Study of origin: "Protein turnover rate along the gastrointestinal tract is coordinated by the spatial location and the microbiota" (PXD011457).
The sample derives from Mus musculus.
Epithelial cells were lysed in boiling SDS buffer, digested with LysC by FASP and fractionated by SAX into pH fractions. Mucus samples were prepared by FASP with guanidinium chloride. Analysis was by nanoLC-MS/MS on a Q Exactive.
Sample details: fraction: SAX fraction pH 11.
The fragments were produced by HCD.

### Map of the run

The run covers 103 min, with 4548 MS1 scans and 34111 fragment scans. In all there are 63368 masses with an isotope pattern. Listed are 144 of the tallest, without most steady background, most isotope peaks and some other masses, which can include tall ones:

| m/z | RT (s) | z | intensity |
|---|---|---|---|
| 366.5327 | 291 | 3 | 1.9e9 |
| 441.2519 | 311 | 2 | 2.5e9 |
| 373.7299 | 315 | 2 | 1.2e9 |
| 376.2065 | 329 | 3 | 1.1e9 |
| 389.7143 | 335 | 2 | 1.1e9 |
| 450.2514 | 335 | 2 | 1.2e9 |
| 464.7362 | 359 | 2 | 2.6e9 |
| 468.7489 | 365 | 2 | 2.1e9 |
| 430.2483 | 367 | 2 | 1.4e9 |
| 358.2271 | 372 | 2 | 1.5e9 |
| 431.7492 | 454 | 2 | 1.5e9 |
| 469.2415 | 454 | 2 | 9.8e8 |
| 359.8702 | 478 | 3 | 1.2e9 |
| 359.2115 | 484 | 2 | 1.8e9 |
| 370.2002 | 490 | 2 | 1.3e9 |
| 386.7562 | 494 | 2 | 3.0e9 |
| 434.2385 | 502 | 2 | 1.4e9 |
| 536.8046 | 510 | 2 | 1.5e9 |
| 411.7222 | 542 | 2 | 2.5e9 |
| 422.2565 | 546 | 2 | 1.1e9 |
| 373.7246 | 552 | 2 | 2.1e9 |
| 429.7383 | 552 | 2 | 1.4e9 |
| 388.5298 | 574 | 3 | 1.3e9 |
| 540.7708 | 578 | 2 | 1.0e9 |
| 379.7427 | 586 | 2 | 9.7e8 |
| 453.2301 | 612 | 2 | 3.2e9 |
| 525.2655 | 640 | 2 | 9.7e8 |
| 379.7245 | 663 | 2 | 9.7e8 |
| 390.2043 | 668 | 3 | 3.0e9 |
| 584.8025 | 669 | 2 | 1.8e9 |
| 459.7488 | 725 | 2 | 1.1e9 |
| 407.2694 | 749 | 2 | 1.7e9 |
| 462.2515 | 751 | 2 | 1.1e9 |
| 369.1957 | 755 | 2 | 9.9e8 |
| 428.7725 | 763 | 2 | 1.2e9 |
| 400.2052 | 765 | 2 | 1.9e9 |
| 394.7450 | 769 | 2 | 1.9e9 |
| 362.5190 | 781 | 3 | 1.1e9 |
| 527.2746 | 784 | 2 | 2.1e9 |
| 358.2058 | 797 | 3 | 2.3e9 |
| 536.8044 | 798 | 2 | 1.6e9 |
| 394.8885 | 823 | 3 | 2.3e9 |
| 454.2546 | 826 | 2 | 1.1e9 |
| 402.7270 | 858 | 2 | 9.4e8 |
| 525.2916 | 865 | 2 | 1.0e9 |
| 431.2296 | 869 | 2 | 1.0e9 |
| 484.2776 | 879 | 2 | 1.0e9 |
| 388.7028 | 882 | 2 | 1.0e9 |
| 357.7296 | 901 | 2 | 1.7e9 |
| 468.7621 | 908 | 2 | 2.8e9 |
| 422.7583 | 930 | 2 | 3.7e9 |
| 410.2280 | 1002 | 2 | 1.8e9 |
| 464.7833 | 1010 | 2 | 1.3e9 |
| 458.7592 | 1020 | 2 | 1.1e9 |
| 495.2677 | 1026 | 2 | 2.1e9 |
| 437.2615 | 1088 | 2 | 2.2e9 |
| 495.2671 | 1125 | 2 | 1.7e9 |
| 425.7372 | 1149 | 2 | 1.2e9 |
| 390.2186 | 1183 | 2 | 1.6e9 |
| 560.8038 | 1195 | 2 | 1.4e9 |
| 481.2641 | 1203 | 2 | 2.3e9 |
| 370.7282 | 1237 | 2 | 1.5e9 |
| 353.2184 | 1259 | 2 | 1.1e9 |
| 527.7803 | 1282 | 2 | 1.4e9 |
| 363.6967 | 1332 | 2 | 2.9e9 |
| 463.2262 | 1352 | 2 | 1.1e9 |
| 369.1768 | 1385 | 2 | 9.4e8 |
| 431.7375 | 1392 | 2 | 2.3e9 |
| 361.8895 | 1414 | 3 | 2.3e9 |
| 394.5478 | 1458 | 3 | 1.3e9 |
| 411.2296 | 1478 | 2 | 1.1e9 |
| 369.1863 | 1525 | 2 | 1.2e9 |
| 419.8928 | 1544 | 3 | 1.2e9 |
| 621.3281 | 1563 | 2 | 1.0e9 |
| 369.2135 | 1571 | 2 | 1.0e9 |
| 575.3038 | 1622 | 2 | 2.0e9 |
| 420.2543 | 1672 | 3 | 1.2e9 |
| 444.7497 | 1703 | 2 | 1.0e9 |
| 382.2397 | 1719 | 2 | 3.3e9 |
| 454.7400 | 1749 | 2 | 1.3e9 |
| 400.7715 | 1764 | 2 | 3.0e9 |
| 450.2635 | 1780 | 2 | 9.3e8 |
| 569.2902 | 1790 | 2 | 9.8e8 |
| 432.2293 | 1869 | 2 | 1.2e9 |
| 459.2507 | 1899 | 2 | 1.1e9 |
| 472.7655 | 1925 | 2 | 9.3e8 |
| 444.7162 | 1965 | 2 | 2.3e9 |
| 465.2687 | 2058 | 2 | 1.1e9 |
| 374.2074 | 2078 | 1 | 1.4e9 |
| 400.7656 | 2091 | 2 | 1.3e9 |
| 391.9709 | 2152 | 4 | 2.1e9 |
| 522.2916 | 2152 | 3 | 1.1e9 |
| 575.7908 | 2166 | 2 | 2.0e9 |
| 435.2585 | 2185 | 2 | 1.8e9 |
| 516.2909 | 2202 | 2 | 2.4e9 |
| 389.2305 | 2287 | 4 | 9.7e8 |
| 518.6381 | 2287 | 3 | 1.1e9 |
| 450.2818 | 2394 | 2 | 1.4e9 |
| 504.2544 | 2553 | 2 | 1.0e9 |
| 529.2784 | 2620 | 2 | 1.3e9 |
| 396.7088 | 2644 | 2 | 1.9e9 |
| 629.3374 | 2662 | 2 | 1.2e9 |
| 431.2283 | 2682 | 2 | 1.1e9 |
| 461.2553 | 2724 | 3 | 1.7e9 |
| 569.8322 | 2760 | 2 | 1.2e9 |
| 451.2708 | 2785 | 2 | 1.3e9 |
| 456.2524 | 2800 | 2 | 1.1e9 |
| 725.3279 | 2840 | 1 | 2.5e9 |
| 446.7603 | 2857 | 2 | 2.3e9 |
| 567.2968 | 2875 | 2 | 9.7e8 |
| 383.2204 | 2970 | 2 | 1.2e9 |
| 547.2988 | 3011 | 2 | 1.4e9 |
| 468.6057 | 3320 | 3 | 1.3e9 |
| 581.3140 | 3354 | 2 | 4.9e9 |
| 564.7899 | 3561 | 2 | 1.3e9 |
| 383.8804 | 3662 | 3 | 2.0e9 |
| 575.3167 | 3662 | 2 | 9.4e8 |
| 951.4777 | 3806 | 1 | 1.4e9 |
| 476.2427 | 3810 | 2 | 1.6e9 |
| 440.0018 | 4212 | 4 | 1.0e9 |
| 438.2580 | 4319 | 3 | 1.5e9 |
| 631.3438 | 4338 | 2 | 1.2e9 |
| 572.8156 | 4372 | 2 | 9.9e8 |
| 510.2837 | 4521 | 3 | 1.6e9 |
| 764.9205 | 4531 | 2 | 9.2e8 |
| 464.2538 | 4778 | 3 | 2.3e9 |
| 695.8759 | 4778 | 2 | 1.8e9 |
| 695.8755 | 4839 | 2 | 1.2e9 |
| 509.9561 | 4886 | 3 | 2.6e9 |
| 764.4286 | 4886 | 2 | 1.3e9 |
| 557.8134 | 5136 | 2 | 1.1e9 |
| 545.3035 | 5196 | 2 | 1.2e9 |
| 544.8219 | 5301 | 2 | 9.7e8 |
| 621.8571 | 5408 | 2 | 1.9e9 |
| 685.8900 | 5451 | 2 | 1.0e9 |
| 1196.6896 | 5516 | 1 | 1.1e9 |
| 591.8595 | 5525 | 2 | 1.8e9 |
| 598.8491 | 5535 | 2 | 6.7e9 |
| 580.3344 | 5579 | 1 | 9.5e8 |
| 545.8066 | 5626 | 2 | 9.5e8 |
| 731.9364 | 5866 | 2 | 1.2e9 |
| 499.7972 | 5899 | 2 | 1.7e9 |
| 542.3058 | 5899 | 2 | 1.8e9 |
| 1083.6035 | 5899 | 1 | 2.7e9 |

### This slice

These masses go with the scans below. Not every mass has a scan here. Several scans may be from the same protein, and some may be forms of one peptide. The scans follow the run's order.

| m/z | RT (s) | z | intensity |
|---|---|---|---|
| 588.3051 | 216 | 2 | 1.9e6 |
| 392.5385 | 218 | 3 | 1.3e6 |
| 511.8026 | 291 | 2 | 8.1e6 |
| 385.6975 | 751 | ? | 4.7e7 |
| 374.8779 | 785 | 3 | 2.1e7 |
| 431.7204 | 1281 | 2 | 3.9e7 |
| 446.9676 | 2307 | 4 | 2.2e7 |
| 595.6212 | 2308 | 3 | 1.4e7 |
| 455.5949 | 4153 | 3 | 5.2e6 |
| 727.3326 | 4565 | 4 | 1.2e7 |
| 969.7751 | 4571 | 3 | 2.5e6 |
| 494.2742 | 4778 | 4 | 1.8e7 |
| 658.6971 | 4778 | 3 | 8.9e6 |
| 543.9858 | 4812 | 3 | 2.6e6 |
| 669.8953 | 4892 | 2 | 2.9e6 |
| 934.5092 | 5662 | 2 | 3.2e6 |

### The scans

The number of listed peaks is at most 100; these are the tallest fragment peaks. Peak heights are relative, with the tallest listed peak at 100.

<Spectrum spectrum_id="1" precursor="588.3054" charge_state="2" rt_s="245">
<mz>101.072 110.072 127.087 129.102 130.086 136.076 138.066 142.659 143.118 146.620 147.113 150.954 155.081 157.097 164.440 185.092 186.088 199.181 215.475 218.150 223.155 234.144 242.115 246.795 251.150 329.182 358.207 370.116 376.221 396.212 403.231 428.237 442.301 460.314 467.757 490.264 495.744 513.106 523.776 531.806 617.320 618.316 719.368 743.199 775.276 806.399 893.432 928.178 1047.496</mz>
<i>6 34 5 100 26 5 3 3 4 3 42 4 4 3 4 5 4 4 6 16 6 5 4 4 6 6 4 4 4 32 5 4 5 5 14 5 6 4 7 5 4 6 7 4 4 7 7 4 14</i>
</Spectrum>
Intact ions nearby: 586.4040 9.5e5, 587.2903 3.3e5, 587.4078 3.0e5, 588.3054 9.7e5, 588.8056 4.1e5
Explained peaks: 147.11: y1, 218.15: y2, 403.23: y4, 490.26: y5, 618.32: y7, 719.37: y8, 806.40: y9, 893.43: y10, 495.74: y11²⁺, 1047.50: y12, 129.10: y1-H2O, 130.09: y1-NH3, 329.18: y3-NH3, 242.12: internal-GPS, 101.07: Q immonium
Top hit: KGPSSTGASGQAK
Probability: 99%
Could also be: n/a
From: SAFB-like transcription modulator (Sltm, Q8CH25)

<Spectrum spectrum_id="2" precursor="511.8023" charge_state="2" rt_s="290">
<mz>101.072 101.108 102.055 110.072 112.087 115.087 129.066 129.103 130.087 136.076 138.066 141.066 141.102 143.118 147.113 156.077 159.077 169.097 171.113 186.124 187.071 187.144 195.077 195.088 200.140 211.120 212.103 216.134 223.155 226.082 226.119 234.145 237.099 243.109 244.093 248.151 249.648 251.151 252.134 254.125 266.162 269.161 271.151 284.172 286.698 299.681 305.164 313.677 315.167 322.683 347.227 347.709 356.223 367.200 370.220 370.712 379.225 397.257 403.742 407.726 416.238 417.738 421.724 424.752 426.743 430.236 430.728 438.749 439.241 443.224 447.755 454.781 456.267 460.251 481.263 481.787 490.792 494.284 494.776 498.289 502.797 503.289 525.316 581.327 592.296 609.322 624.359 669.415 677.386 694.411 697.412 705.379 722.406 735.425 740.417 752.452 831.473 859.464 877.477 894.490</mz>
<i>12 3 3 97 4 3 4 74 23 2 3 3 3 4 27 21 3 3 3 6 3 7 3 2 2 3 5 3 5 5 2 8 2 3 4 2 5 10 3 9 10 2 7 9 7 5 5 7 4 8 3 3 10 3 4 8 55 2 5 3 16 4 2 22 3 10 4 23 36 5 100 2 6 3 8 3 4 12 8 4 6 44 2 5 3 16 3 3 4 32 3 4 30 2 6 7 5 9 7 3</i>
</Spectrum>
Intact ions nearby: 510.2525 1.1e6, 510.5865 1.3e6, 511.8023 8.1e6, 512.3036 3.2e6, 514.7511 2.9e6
Explained peaks: 147.11: y1, 284.17: y2, 397.26: y3, 525.32: y4, 752.45: y6, 454.78: y7²⁺, 271.15: b2, 498.29: b4, 249.65: b4²⁺, 313.68: b5²⁺, 370.22: b6²⁺, 438.75: b7²⁺, 129.10: y1-H2O, 130.09: y1-NH3, 266.16: y2-H2O, 735.43: y6-NH3, 254.13: b2-NH3, 481.26: b4-NH3, 609.32: b5-NH3, 305.16: b5-NH3²⁺, 722.41: b6-NH3, 859.46: b7-NH3, 430.24: b7-NH3²⁺, 502.80: precursor-H2O²⁺, 503.29: precursor-NH3²⁺, 101.07: Q immonium, 101.11: K immonium, 110.07: H immonium, 112.09: R-NH3 immonium
Top hit: NRARQLHK
Probability: 99%
Could also be: n/a
From: Cytochrome c oxidase assembly factor 7 (Coa7, Q921H9)

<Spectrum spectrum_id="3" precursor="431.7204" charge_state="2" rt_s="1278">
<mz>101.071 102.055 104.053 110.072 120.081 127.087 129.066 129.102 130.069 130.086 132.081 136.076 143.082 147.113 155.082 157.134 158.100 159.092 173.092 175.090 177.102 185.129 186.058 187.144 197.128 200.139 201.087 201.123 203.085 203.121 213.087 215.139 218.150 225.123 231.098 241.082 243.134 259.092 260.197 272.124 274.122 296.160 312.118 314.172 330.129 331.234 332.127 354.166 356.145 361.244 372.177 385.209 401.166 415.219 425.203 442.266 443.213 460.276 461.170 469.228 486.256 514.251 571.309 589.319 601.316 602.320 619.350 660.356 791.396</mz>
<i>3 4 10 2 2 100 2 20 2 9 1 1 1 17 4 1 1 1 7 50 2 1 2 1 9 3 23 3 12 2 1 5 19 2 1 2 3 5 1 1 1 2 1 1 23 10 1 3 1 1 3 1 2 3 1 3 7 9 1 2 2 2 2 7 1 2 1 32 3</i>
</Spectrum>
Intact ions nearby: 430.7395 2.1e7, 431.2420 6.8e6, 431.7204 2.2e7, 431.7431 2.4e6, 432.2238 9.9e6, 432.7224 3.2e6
Explained peaks: 147.11: y1, 218.15: y2, 331.23: y3, 460.28: y4, 589.32: y5, 660.36: y6, 791.40: y7, 203.09: b2, 274.12: b3, 129.10: y1-H2O, 130.09: y1-NH3, 200.14: y2-H2O, 201.12: y2-NH3, 442.27: y4-H2O, 571.31: y5-H2O, 175.09: a2, 157.13: internal-LA-CO, 173.09: internal-AE-CO, 185.13: internal-LA, 201.09: internal-AE, 215.14: internal-EL-CO, 225.12: internal-EL-H2O, 231.10: internal-EE-CO, 241.08: internal-EE-H2O, 243.13: internal-EL, 259.09: internal-EE, 296.16: internal-ELA-H2O, 312.12: internal-AEE-H2O, 314.17: internal-ELA, 330.13: internal-AEE, 332.13: internal-MAE, 354.17: internal-EEL-H2O, 372.18: internal-EEL, 443.21: internal-AEEL, 461.17: internal-MAEE, 102.06: E immonium, 104.05: M immonium
Top hit: AMAEELAK
Probability: 99%
Could also be: n/a
From: FAST kinase domain-containing protein 4 (Tbrg4, Q91YM4)

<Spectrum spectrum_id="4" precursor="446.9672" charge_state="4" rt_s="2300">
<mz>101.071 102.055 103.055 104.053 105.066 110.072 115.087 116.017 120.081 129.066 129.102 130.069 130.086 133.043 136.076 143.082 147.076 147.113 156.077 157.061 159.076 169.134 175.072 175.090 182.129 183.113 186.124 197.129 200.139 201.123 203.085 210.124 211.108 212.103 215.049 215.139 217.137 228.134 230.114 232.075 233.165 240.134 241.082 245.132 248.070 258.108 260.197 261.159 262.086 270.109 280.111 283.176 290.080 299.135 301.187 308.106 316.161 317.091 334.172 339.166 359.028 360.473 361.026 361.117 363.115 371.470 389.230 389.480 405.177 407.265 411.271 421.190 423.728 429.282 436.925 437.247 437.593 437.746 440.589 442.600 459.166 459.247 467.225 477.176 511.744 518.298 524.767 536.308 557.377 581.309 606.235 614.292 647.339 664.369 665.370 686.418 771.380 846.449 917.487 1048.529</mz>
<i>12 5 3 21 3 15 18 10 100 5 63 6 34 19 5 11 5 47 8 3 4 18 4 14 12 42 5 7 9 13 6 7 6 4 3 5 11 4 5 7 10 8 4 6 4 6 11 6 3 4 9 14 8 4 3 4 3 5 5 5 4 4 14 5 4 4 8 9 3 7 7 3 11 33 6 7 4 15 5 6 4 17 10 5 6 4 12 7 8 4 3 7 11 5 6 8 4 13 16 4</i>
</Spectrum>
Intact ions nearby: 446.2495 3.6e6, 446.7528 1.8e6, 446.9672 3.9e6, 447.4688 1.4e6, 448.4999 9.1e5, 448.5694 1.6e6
Explained peaks: 147.11: y1, 429.28: y4, 557.38: y5, 686.42: y6, 846.45: y7, 423.73: y7²⁺, 917.49: y8, 459.25: y8²⁺, 1048.53: y9, 524.77: y9²⁺, 581.31: y10²⁺, 143.08: b2, 230.11: b3, 477.18: b5, 129.10: y1-H2O, 130.09: y1-NH3, 411.27: y4-H2O, 212.10: b3-H2O, 299.14: b4-H2O, 459.17: b5-H2O, 606.24: b6-H2O, 115.09: a2, 283.18: internal-KPG, 361.12: internal-AC(+57.02)E, 363.12: internal-MAC(+57.02), 421.19: internal-C(+57.02)FL, 102.06: E immonium, 104.05: M immonium, 120.08: F immonium, 133.04: C(cam) immonium
Top hit: AASSC(+57.02)FLMAC(+57.02)EKPGKK
Probability: 99%
Could also be: n/a
From: Cytochrome c oxidase assembly factor 7 (Coa7, Q921H9)

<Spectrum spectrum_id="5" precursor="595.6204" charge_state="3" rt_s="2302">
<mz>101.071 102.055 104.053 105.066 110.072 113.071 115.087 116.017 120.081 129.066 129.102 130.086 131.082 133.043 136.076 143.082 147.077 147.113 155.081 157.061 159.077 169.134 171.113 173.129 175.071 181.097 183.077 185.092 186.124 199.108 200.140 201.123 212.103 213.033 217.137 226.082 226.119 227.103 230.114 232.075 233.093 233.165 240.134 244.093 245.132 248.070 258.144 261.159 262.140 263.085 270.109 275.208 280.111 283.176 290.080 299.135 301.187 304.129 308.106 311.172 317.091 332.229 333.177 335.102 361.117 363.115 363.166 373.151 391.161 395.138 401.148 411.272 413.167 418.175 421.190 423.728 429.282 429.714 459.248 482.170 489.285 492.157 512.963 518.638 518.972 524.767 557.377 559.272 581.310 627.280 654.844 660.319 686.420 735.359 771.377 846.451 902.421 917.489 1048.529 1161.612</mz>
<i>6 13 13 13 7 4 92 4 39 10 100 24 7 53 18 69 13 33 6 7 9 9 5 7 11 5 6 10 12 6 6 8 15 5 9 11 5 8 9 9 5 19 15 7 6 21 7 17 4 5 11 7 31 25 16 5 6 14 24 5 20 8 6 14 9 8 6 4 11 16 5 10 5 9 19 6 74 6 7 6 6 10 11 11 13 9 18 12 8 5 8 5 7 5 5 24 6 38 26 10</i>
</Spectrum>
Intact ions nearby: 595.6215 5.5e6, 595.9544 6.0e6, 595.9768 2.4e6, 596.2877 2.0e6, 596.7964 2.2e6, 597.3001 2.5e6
The same neutral mass as scan 4, in a different charge state and at about the same time. Shared peaks include that scan's y6, y7, y7²⁺, y8, y8²⁺, y9, y9²⁺ and y10²⁺.
Explained peaks: 147.11: y1, 275.21: y2, 332.23: y3, 429.28: y4, 557.38: y5, 686.42: y6, 846.45: y7, 423.73: y7²⁺, 917.49: y8, 459.25: y8²⁺, 1048.53: y9, 524.77: y9²⁺, 1161.61: y10, 581.31: y10²⁺, 654.84: y11²⁺, 143.08: b2, 230.11: b3, 129.10: y1-H2O, 130.09: y1-NH3, 411.27: y4-H2O, 212.10: b3-H2O, 299.14: b4-H2O, 115.09: a2, 283.18: internal-KPG, 317.09: internal-SSC(+57.02)-H2O, 335.10: internal-SSC(+57.02), 361.12: internal-AC(+57.02)E, 363.12: internal-MAC(+57.02), 395.14: internal-SC(+57.02)F, 418.18: internal-C(+57.02)EK, 421.19: internal-C(+57.02)FL, 482.17: internal-SSC(+57.02)F, 492.16: internal-MAC(+57.02)E, 102.06: E immonium, 104.05: M immonium, 120.08: F immonium, 133.04: C(cam) immonium
Top hit: AASSC(+57.02)FLMAC(+57.02)EKPGKK
Probability: 99%
Could also be: n/a
From: Cytochrome c oxidase assembly factor 7 (Coa7, Q921H9)

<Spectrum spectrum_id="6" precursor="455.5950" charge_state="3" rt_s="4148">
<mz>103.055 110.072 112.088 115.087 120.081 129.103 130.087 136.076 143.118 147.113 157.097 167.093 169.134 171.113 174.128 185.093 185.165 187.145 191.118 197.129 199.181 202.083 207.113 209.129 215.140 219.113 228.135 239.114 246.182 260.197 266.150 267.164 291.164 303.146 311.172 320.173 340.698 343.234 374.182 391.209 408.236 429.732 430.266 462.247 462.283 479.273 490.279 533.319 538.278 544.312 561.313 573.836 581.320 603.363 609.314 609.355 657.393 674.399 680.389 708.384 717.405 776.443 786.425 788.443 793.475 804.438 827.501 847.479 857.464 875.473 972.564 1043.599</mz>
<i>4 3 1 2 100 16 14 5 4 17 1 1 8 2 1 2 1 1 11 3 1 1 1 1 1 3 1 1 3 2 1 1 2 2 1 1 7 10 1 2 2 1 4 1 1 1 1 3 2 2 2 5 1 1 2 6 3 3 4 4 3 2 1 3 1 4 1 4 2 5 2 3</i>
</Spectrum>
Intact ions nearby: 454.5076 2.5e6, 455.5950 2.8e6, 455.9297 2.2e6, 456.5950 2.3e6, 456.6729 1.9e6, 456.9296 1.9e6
Explained peaks: 147.11: y1, 246.18: y2, 343.23: y3, 430.27: y4, 544.31: y5, 657.39: y6, 827.50: y8, 573.84: y10²⁺, 609.36: y11²⁺, 219.11: b2, 538.28: b4, 609.31: b5, 708.38: b6, 129.10: y1-H2O, 130.09: y1-NH3, 804.44: b7-NH3, 191.12: a2, 581.32: a5, 680.39: a6, 143.12: internal-AV-CO, 157.10: internal-SP-CO, 169.13: internal-PV-CO, 171.11: internal-AV, 185.09: internal-SP, 197.13: internal-PV, 202.08: internal-NS, 228.14: internal-LN, 320.17: internal-YR, 391.21: internal-AYR, 462.25: internal-AYRA, 490.28: internal-YRAV, 112.09: R-NH3 immonium, 120.08: F immonium, 136.08: Y immonium
Top hit: FAYRAVLNSPVK
Probability: 99%
Could also be: n/a
From: SEC24 homolog C, COPII coat complex component (Sec24c, G3X972)

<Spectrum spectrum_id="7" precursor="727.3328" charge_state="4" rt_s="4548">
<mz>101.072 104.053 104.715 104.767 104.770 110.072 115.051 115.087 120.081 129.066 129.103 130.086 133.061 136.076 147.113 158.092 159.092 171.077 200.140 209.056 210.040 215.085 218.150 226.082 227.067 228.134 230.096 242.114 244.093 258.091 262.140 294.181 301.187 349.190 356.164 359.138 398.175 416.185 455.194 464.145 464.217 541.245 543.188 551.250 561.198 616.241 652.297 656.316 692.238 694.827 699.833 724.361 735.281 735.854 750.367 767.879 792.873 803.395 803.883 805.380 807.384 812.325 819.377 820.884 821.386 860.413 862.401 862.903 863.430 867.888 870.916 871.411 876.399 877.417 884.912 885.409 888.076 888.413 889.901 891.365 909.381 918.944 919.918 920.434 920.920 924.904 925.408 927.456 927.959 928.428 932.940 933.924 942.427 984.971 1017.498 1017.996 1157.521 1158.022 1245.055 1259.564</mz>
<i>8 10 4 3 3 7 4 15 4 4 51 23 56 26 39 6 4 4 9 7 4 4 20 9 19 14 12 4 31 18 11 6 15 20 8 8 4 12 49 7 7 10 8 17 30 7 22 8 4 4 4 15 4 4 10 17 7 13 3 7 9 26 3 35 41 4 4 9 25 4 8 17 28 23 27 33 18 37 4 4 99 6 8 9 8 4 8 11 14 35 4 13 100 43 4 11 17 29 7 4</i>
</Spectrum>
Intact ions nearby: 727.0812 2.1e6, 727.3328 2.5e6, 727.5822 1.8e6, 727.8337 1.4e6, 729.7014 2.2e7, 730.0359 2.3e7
Explained peaks: 147.11: y1, 218.15: y2, 349.19: y3, 464.22: y4, 551.25: y5, 652.30: y6, 812.33: y7, 909.38: y8, 455.19: y8²⁺, 807.38: y20³⁺, 888.08: y23³⁺, 244.09: b2, 885.41: b15²⁺, 942.43: b16²⁺, 129.10: y1-H2O, 130.09: y1-NH3, 200.14: y2-H2O, 891.37: y8-H2O, 226.08: b2-H2O, 227.07: b2-NH3, 876.40: b15-H2O²⁺, 228.13: internal-NI, 230.10: internal-PC(+57.02)-CO, 258.09: internal-PC(+57.02), 359.14: internal-PC(+57.02)T, 464.15: internal-C(+57.02)TSD, 561.20: internal-PC(+57.02)TSD, 692.24: internal-PC(+57.02)TSDM, 101.07: Q immonium, 104.05: M immonium, 136.08: Y immonium, 888.41: y23³⁺ iso1
Top hit: DQGNASPRYIRC(+57.02)TSYNIPC(+57.02)TSDMAK as its M+1 isotope
Probability: 99%
Could also be: n/a
From: SEC24 homolog C, COPII coat complex component (Sec24c, G3X972)

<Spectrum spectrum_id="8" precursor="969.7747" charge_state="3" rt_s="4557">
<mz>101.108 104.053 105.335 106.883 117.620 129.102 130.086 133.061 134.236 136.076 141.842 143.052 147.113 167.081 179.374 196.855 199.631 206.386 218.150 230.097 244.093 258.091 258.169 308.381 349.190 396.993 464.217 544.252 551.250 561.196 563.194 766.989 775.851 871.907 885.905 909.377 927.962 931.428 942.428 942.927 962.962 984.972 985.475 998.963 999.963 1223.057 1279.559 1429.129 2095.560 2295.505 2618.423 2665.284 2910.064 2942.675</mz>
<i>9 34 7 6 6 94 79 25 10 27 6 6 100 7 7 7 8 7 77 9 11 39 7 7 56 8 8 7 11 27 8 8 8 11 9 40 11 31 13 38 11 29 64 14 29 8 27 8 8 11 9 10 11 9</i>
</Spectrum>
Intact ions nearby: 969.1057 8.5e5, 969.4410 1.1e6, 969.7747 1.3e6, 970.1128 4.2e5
Explained peaks: 147.11: y1, 218.15: y2, 349.19: y3, 464.22: y4, 551.25: y5, 909.38: y8, 244.09: b2, 942.43: b16²⁺, 998.96: b17²⁺, 129.10: y1-H2O, 130.09: y1-NH3, 230.10: internal-PC(+57.02)-CO, 258.09: internal-PC(+57.02), 561.20: internal-PC(+57.02)TSD, 101.11: K immonium, 104.05: M immonium, 136.08: Y immonium, 942.93: b16²⁺ iso1
Top hit: DQGNASPRYIRC(+57.02)TSYNIPC(+57.02)TSDMAK as its M+2 isotope
Probability: 90%
Could also be: n/a
From: SEC24 homolog C, COPII coat complex component (Sec24c, G3X972)

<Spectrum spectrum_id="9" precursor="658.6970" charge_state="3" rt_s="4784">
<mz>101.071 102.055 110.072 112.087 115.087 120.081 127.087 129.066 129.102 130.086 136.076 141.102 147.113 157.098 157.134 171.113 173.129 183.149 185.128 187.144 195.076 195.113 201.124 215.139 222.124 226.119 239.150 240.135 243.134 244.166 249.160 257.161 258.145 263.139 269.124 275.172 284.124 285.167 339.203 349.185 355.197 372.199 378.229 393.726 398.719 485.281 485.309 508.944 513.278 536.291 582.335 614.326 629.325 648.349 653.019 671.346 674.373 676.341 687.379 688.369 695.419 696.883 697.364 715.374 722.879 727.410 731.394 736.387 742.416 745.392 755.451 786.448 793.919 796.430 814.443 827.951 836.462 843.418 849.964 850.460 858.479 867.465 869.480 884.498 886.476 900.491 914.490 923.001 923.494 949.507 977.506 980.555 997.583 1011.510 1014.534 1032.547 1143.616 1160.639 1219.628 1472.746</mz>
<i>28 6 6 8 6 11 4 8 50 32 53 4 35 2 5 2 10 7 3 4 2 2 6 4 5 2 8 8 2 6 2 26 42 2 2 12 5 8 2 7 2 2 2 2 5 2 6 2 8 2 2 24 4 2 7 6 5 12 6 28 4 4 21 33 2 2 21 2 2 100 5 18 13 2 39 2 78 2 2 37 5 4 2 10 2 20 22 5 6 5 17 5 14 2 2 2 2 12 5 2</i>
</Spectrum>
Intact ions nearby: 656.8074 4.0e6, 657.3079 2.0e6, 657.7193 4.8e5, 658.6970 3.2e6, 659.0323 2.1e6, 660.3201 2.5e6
Explained peaks: 147.11: y1, 275.17: y2, 485.31: y4, 755.45: y6, 378.23: y6²⁺, 884.50: y7, 997.58: y8, 1160.64: y9, 129.07: b2, 285.17: b3, 372.20: b4, 485.28: b5, 614.33: b6, 715.37: b7, 814.44: b8, 977.51: b9, 1219.63: b11, 688.37: b12²⁺, 745.39: b13²⁺, 793.92: b14²⁺, 850.46: b15²⁺, 914.49: b16²⁺, 129.10: y1-H2O, 130.09: y1-NH3, 257.16: y2-H2O, 258.15: y2-NH3, 867.47: y7-NH3, 980.56: y8-NH3, 1143.62: y9-NH3, 836.46: y14-H2O²⁺, 697.36: b7-H2O, 349.19: b7-H2O²⁺, 796.43: b8-H2O, 398.72: b8-H2O²⁺, 1472.75: b13-NH3, 736.39: b13-H2O²⁺, 101.07: a2, 687.38: a7, 786.45: a8, 949.51: a9, 653.02: precursor-NH3³⁺, 173.13: internal-SL-CO, 201.12: internal-SL, 215.14: internal-LE-CO, 243.13: internal-LE, 263.14: internal-VY, 339.20: internal-PLQ, 513.28: internal-LERN, 102.06: E immonium, 112.09: R-NH3 immonium, 136.08: Y immonium
Top hit: GARSLETVYLERNPLQK
Probability: 99%
Could also be: n/a
From: Protein phosphatase 1 regulatory subunit 7 (Ppp1r7, Q3UM45)

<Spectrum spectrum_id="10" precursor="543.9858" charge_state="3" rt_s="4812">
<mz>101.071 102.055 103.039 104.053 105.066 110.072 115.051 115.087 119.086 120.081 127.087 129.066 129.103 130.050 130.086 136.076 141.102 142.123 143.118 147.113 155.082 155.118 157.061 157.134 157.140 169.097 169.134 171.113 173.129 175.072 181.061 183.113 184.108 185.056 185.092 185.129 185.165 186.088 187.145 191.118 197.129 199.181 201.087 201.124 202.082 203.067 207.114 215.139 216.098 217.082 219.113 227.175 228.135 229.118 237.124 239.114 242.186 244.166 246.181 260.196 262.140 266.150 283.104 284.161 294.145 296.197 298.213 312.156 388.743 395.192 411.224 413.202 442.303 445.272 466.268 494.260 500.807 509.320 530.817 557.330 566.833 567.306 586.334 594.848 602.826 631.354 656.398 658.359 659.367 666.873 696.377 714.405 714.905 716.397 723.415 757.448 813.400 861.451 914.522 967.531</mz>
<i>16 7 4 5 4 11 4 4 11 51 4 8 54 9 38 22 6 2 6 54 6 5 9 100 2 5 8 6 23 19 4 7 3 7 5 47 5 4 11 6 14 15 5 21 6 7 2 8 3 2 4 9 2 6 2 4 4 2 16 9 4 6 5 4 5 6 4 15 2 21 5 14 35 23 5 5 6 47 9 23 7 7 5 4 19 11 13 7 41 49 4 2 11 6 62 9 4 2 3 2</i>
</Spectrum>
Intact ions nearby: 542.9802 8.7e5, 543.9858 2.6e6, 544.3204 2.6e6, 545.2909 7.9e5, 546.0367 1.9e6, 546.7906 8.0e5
Explained peaks: 147.11: y1, 246.18: y2, 509.32: y8²⁺, 566.83: y9²⁺, 631.35: y10²⁺, 666.87: y11²⁺, 723.42: y12²⁺, 185.13: b2, 298.21: b3, 129.10: y1-H2O, 130.09: y1-NH3, 500.81: y8-NH3²⁺, 658.36: y11-NH3²⁺, 714.41: y12-H2O²⁺, 714.91: y12-NH3²⁺, 157.13: a2, 199.18: internal-LL-CO, 201.09: internal-AE, 227.18: internal-LL, 101.07: Q immonium, 102.06: E immonium, 120.08: F immonium
Top hit: ALLAEDARFQRLVK
Probability: 99%
Could also be: n/a
From: FAST kinase domain-containing protein 4 (Tbrg4, Q91YM4)

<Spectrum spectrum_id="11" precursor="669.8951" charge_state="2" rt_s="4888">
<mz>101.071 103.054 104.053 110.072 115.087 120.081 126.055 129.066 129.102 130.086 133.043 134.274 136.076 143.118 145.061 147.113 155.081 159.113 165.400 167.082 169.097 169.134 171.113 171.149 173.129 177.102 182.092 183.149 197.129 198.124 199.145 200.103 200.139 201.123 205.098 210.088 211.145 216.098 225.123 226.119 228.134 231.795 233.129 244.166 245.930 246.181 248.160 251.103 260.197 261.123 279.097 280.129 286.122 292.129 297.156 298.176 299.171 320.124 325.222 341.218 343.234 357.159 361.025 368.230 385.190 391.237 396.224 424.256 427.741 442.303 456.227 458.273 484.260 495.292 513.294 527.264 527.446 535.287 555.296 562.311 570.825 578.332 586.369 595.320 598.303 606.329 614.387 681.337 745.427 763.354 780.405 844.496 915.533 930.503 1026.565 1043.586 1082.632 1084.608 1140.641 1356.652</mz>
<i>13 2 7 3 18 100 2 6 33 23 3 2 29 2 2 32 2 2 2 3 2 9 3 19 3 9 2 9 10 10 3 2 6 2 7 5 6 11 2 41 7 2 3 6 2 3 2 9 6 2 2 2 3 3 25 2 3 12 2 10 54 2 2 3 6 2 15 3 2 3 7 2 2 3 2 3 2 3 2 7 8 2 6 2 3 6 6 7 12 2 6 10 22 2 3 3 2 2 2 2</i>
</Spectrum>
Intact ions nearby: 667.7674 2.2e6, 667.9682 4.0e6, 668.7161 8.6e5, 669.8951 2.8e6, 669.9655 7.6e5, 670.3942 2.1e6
Explained peaks: 147.11: y1, 246.18: y2, 343.23: y3, 442.30: y4, 614.39: y6, 745.43: y7, 844.50: y8, 915.53: y9, 458.27: y9²⁺, 1043.59: y10, 1140.64: y11, 570.83: y11²⁺, 199.15: b2, 424.26: b4, 495.29: b5, 129.10: y1-H2O, 130.09: y1-NH3, 325.22: y3-H2O, 1026.57: y10-NH3, 513.29: y10-H2O²⁺, 562.31: y11-NH3²⁺, 171.15: a2, 297.16: internal-PQA, 298.18: internal-TVP, 299.17: internal-QAV, 396.22: internal-VPQA, 527.26: internal-PQAVM, 598.30: internal-PQAVMA, 101.07: Q immonium, 104.05: M immonium
Top hit: VVPQAVMATVPVK
Probability: 99%
Could also be: n/a
From: Nuclear factor related to kappa-B-binding protein (Nfrkb, Q6PIJ4)

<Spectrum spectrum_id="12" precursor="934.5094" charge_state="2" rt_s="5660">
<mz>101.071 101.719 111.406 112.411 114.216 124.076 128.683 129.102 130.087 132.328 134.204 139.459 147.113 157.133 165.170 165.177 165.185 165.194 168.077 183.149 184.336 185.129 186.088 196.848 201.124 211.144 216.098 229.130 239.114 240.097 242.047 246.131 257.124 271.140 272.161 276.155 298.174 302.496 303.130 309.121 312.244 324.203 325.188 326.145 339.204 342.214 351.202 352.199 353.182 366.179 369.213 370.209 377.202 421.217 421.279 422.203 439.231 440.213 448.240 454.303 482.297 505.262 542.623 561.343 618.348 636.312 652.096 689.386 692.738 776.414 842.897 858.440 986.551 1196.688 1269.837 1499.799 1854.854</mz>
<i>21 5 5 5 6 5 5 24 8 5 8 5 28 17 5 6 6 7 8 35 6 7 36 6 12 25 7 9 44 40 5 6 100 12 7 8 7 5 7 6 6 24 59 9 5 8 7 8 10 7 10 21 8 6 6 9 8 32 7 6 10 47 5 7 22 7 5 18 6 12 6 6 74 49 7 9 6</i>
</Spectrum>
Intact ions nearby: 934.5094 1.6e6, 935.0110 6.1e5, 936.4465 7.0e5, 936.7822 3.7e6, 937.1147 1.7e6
Explained peaks: 147.11: y1, 276.16: y2, 377.20: y3, 448.24: y4, 505.26: y5, 618.35: y6, 689.39: y7, 776.41: y8, 986.55: y10, 1196.69: y12, 186.09: b2, 257.12: b3, 370.21: b4, 129.10: y1-H2O, 130.09: y1-NH3, 168.08: b2-H2O, 239.11: b3-H2O, 240.10: b3-NH3, 352.20: b4-H2O, 353.18: b4-NH3, 439.23: b5-H2O, 440.21: b5-NH3, 101.07: a1, 229.13: a3, 342.21: a4, 157.13: internal-AI-CO, 183.15: internal-PL-CO, 185.13: internal-AI, 201.12: internal-IS, 211.14: internal-PL, 216.10: internal-SQ, 272.16: internal-AIS, 298.17: internal-PLS, 303.13: internal-SSQ, 339.20: internal-QPL, 369.21: internal-PLSA, 421.28: internal-PLPL, 482.30: internal-PLSAL
Top hit: QGAISSQPLPLSALGATEK
Probability: 99%
Could also be: n/a
From: Apoptosis-stimulating of p53 protein 1 (Ppp1r13b, Q62415)

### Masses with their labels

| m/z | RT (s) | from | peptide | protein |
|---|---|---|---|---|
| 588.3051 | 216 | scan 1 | KGPSSTGASGQAK | Sltm |
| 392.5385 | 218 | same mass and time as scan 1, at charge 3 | KGPSSTGASGQAK | Sltm |
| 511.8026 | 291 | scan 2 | NRARQLHK | Coa7 |
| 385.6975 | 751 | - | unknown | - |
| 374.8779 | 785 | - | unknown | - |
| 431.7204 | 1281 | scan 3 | AMAEELAK | Tbrg4 |
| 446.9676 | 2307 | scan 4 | AASSC(+57.02)FLMAC(+57.02)EKPGKK | Coa7 |
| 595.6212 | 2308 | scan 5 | AASSC(+57.02)FLMAC(+57.02)EKPGKK | Coa7 |
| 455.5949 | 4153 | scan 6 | FAYRAVLNSPVK | Sec24c |
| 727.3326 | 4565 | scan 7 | DQGNASPRYIRC(+57.02)TSYNIPC(+57.02)TSDMAK as its M+1 isotope | Sec24c |
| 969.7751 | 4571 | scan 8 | DQGNASPRYIRC(+57.02)TSYNIPC(+57.02)TSDMAK as its M+2 isotope | Sec24c |
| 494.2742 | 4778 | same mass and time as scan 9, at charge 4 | GARSLETVYLERNPLQK | Ppp1r7 |
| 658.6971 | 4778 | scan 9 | GARSLETVYLERNPLQK | Ppp1r7 |
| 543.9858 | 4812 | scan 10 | ALLAEDARFQRLVK | Tbrg4 |
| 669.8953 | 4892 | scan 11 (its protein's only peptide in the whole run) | VVPQAVMATVPVK | Nfrkb (rests on one peptide) |
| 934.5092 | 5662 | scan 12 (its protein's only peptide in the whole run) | QGAISSQPLPLSALGATEK | Ppp1r13b (rests on one peptide) |

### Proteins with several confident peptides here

- Scans 2, 4 and 5: 2 peptides of Cytochrome c oxidase assembly factor 7 (Coa7, Q921H9). These scans cover residues 91-106 and 212-219 of its 231 residues.
- Scans 3 and 10: 2 peptides of FAST kinase domain-containing protein 4 (Tbrg4, Q91YM4). These scans cover residues 117-130 and 623-630 of its 630 residues.
- Scans 6, 7 and 8: 2 peptides of SEC24 homolog C, COPII coat complex component (Sec24c, G3X972). These scans cover residues 367-391 and 856-867 of its 1096 residues.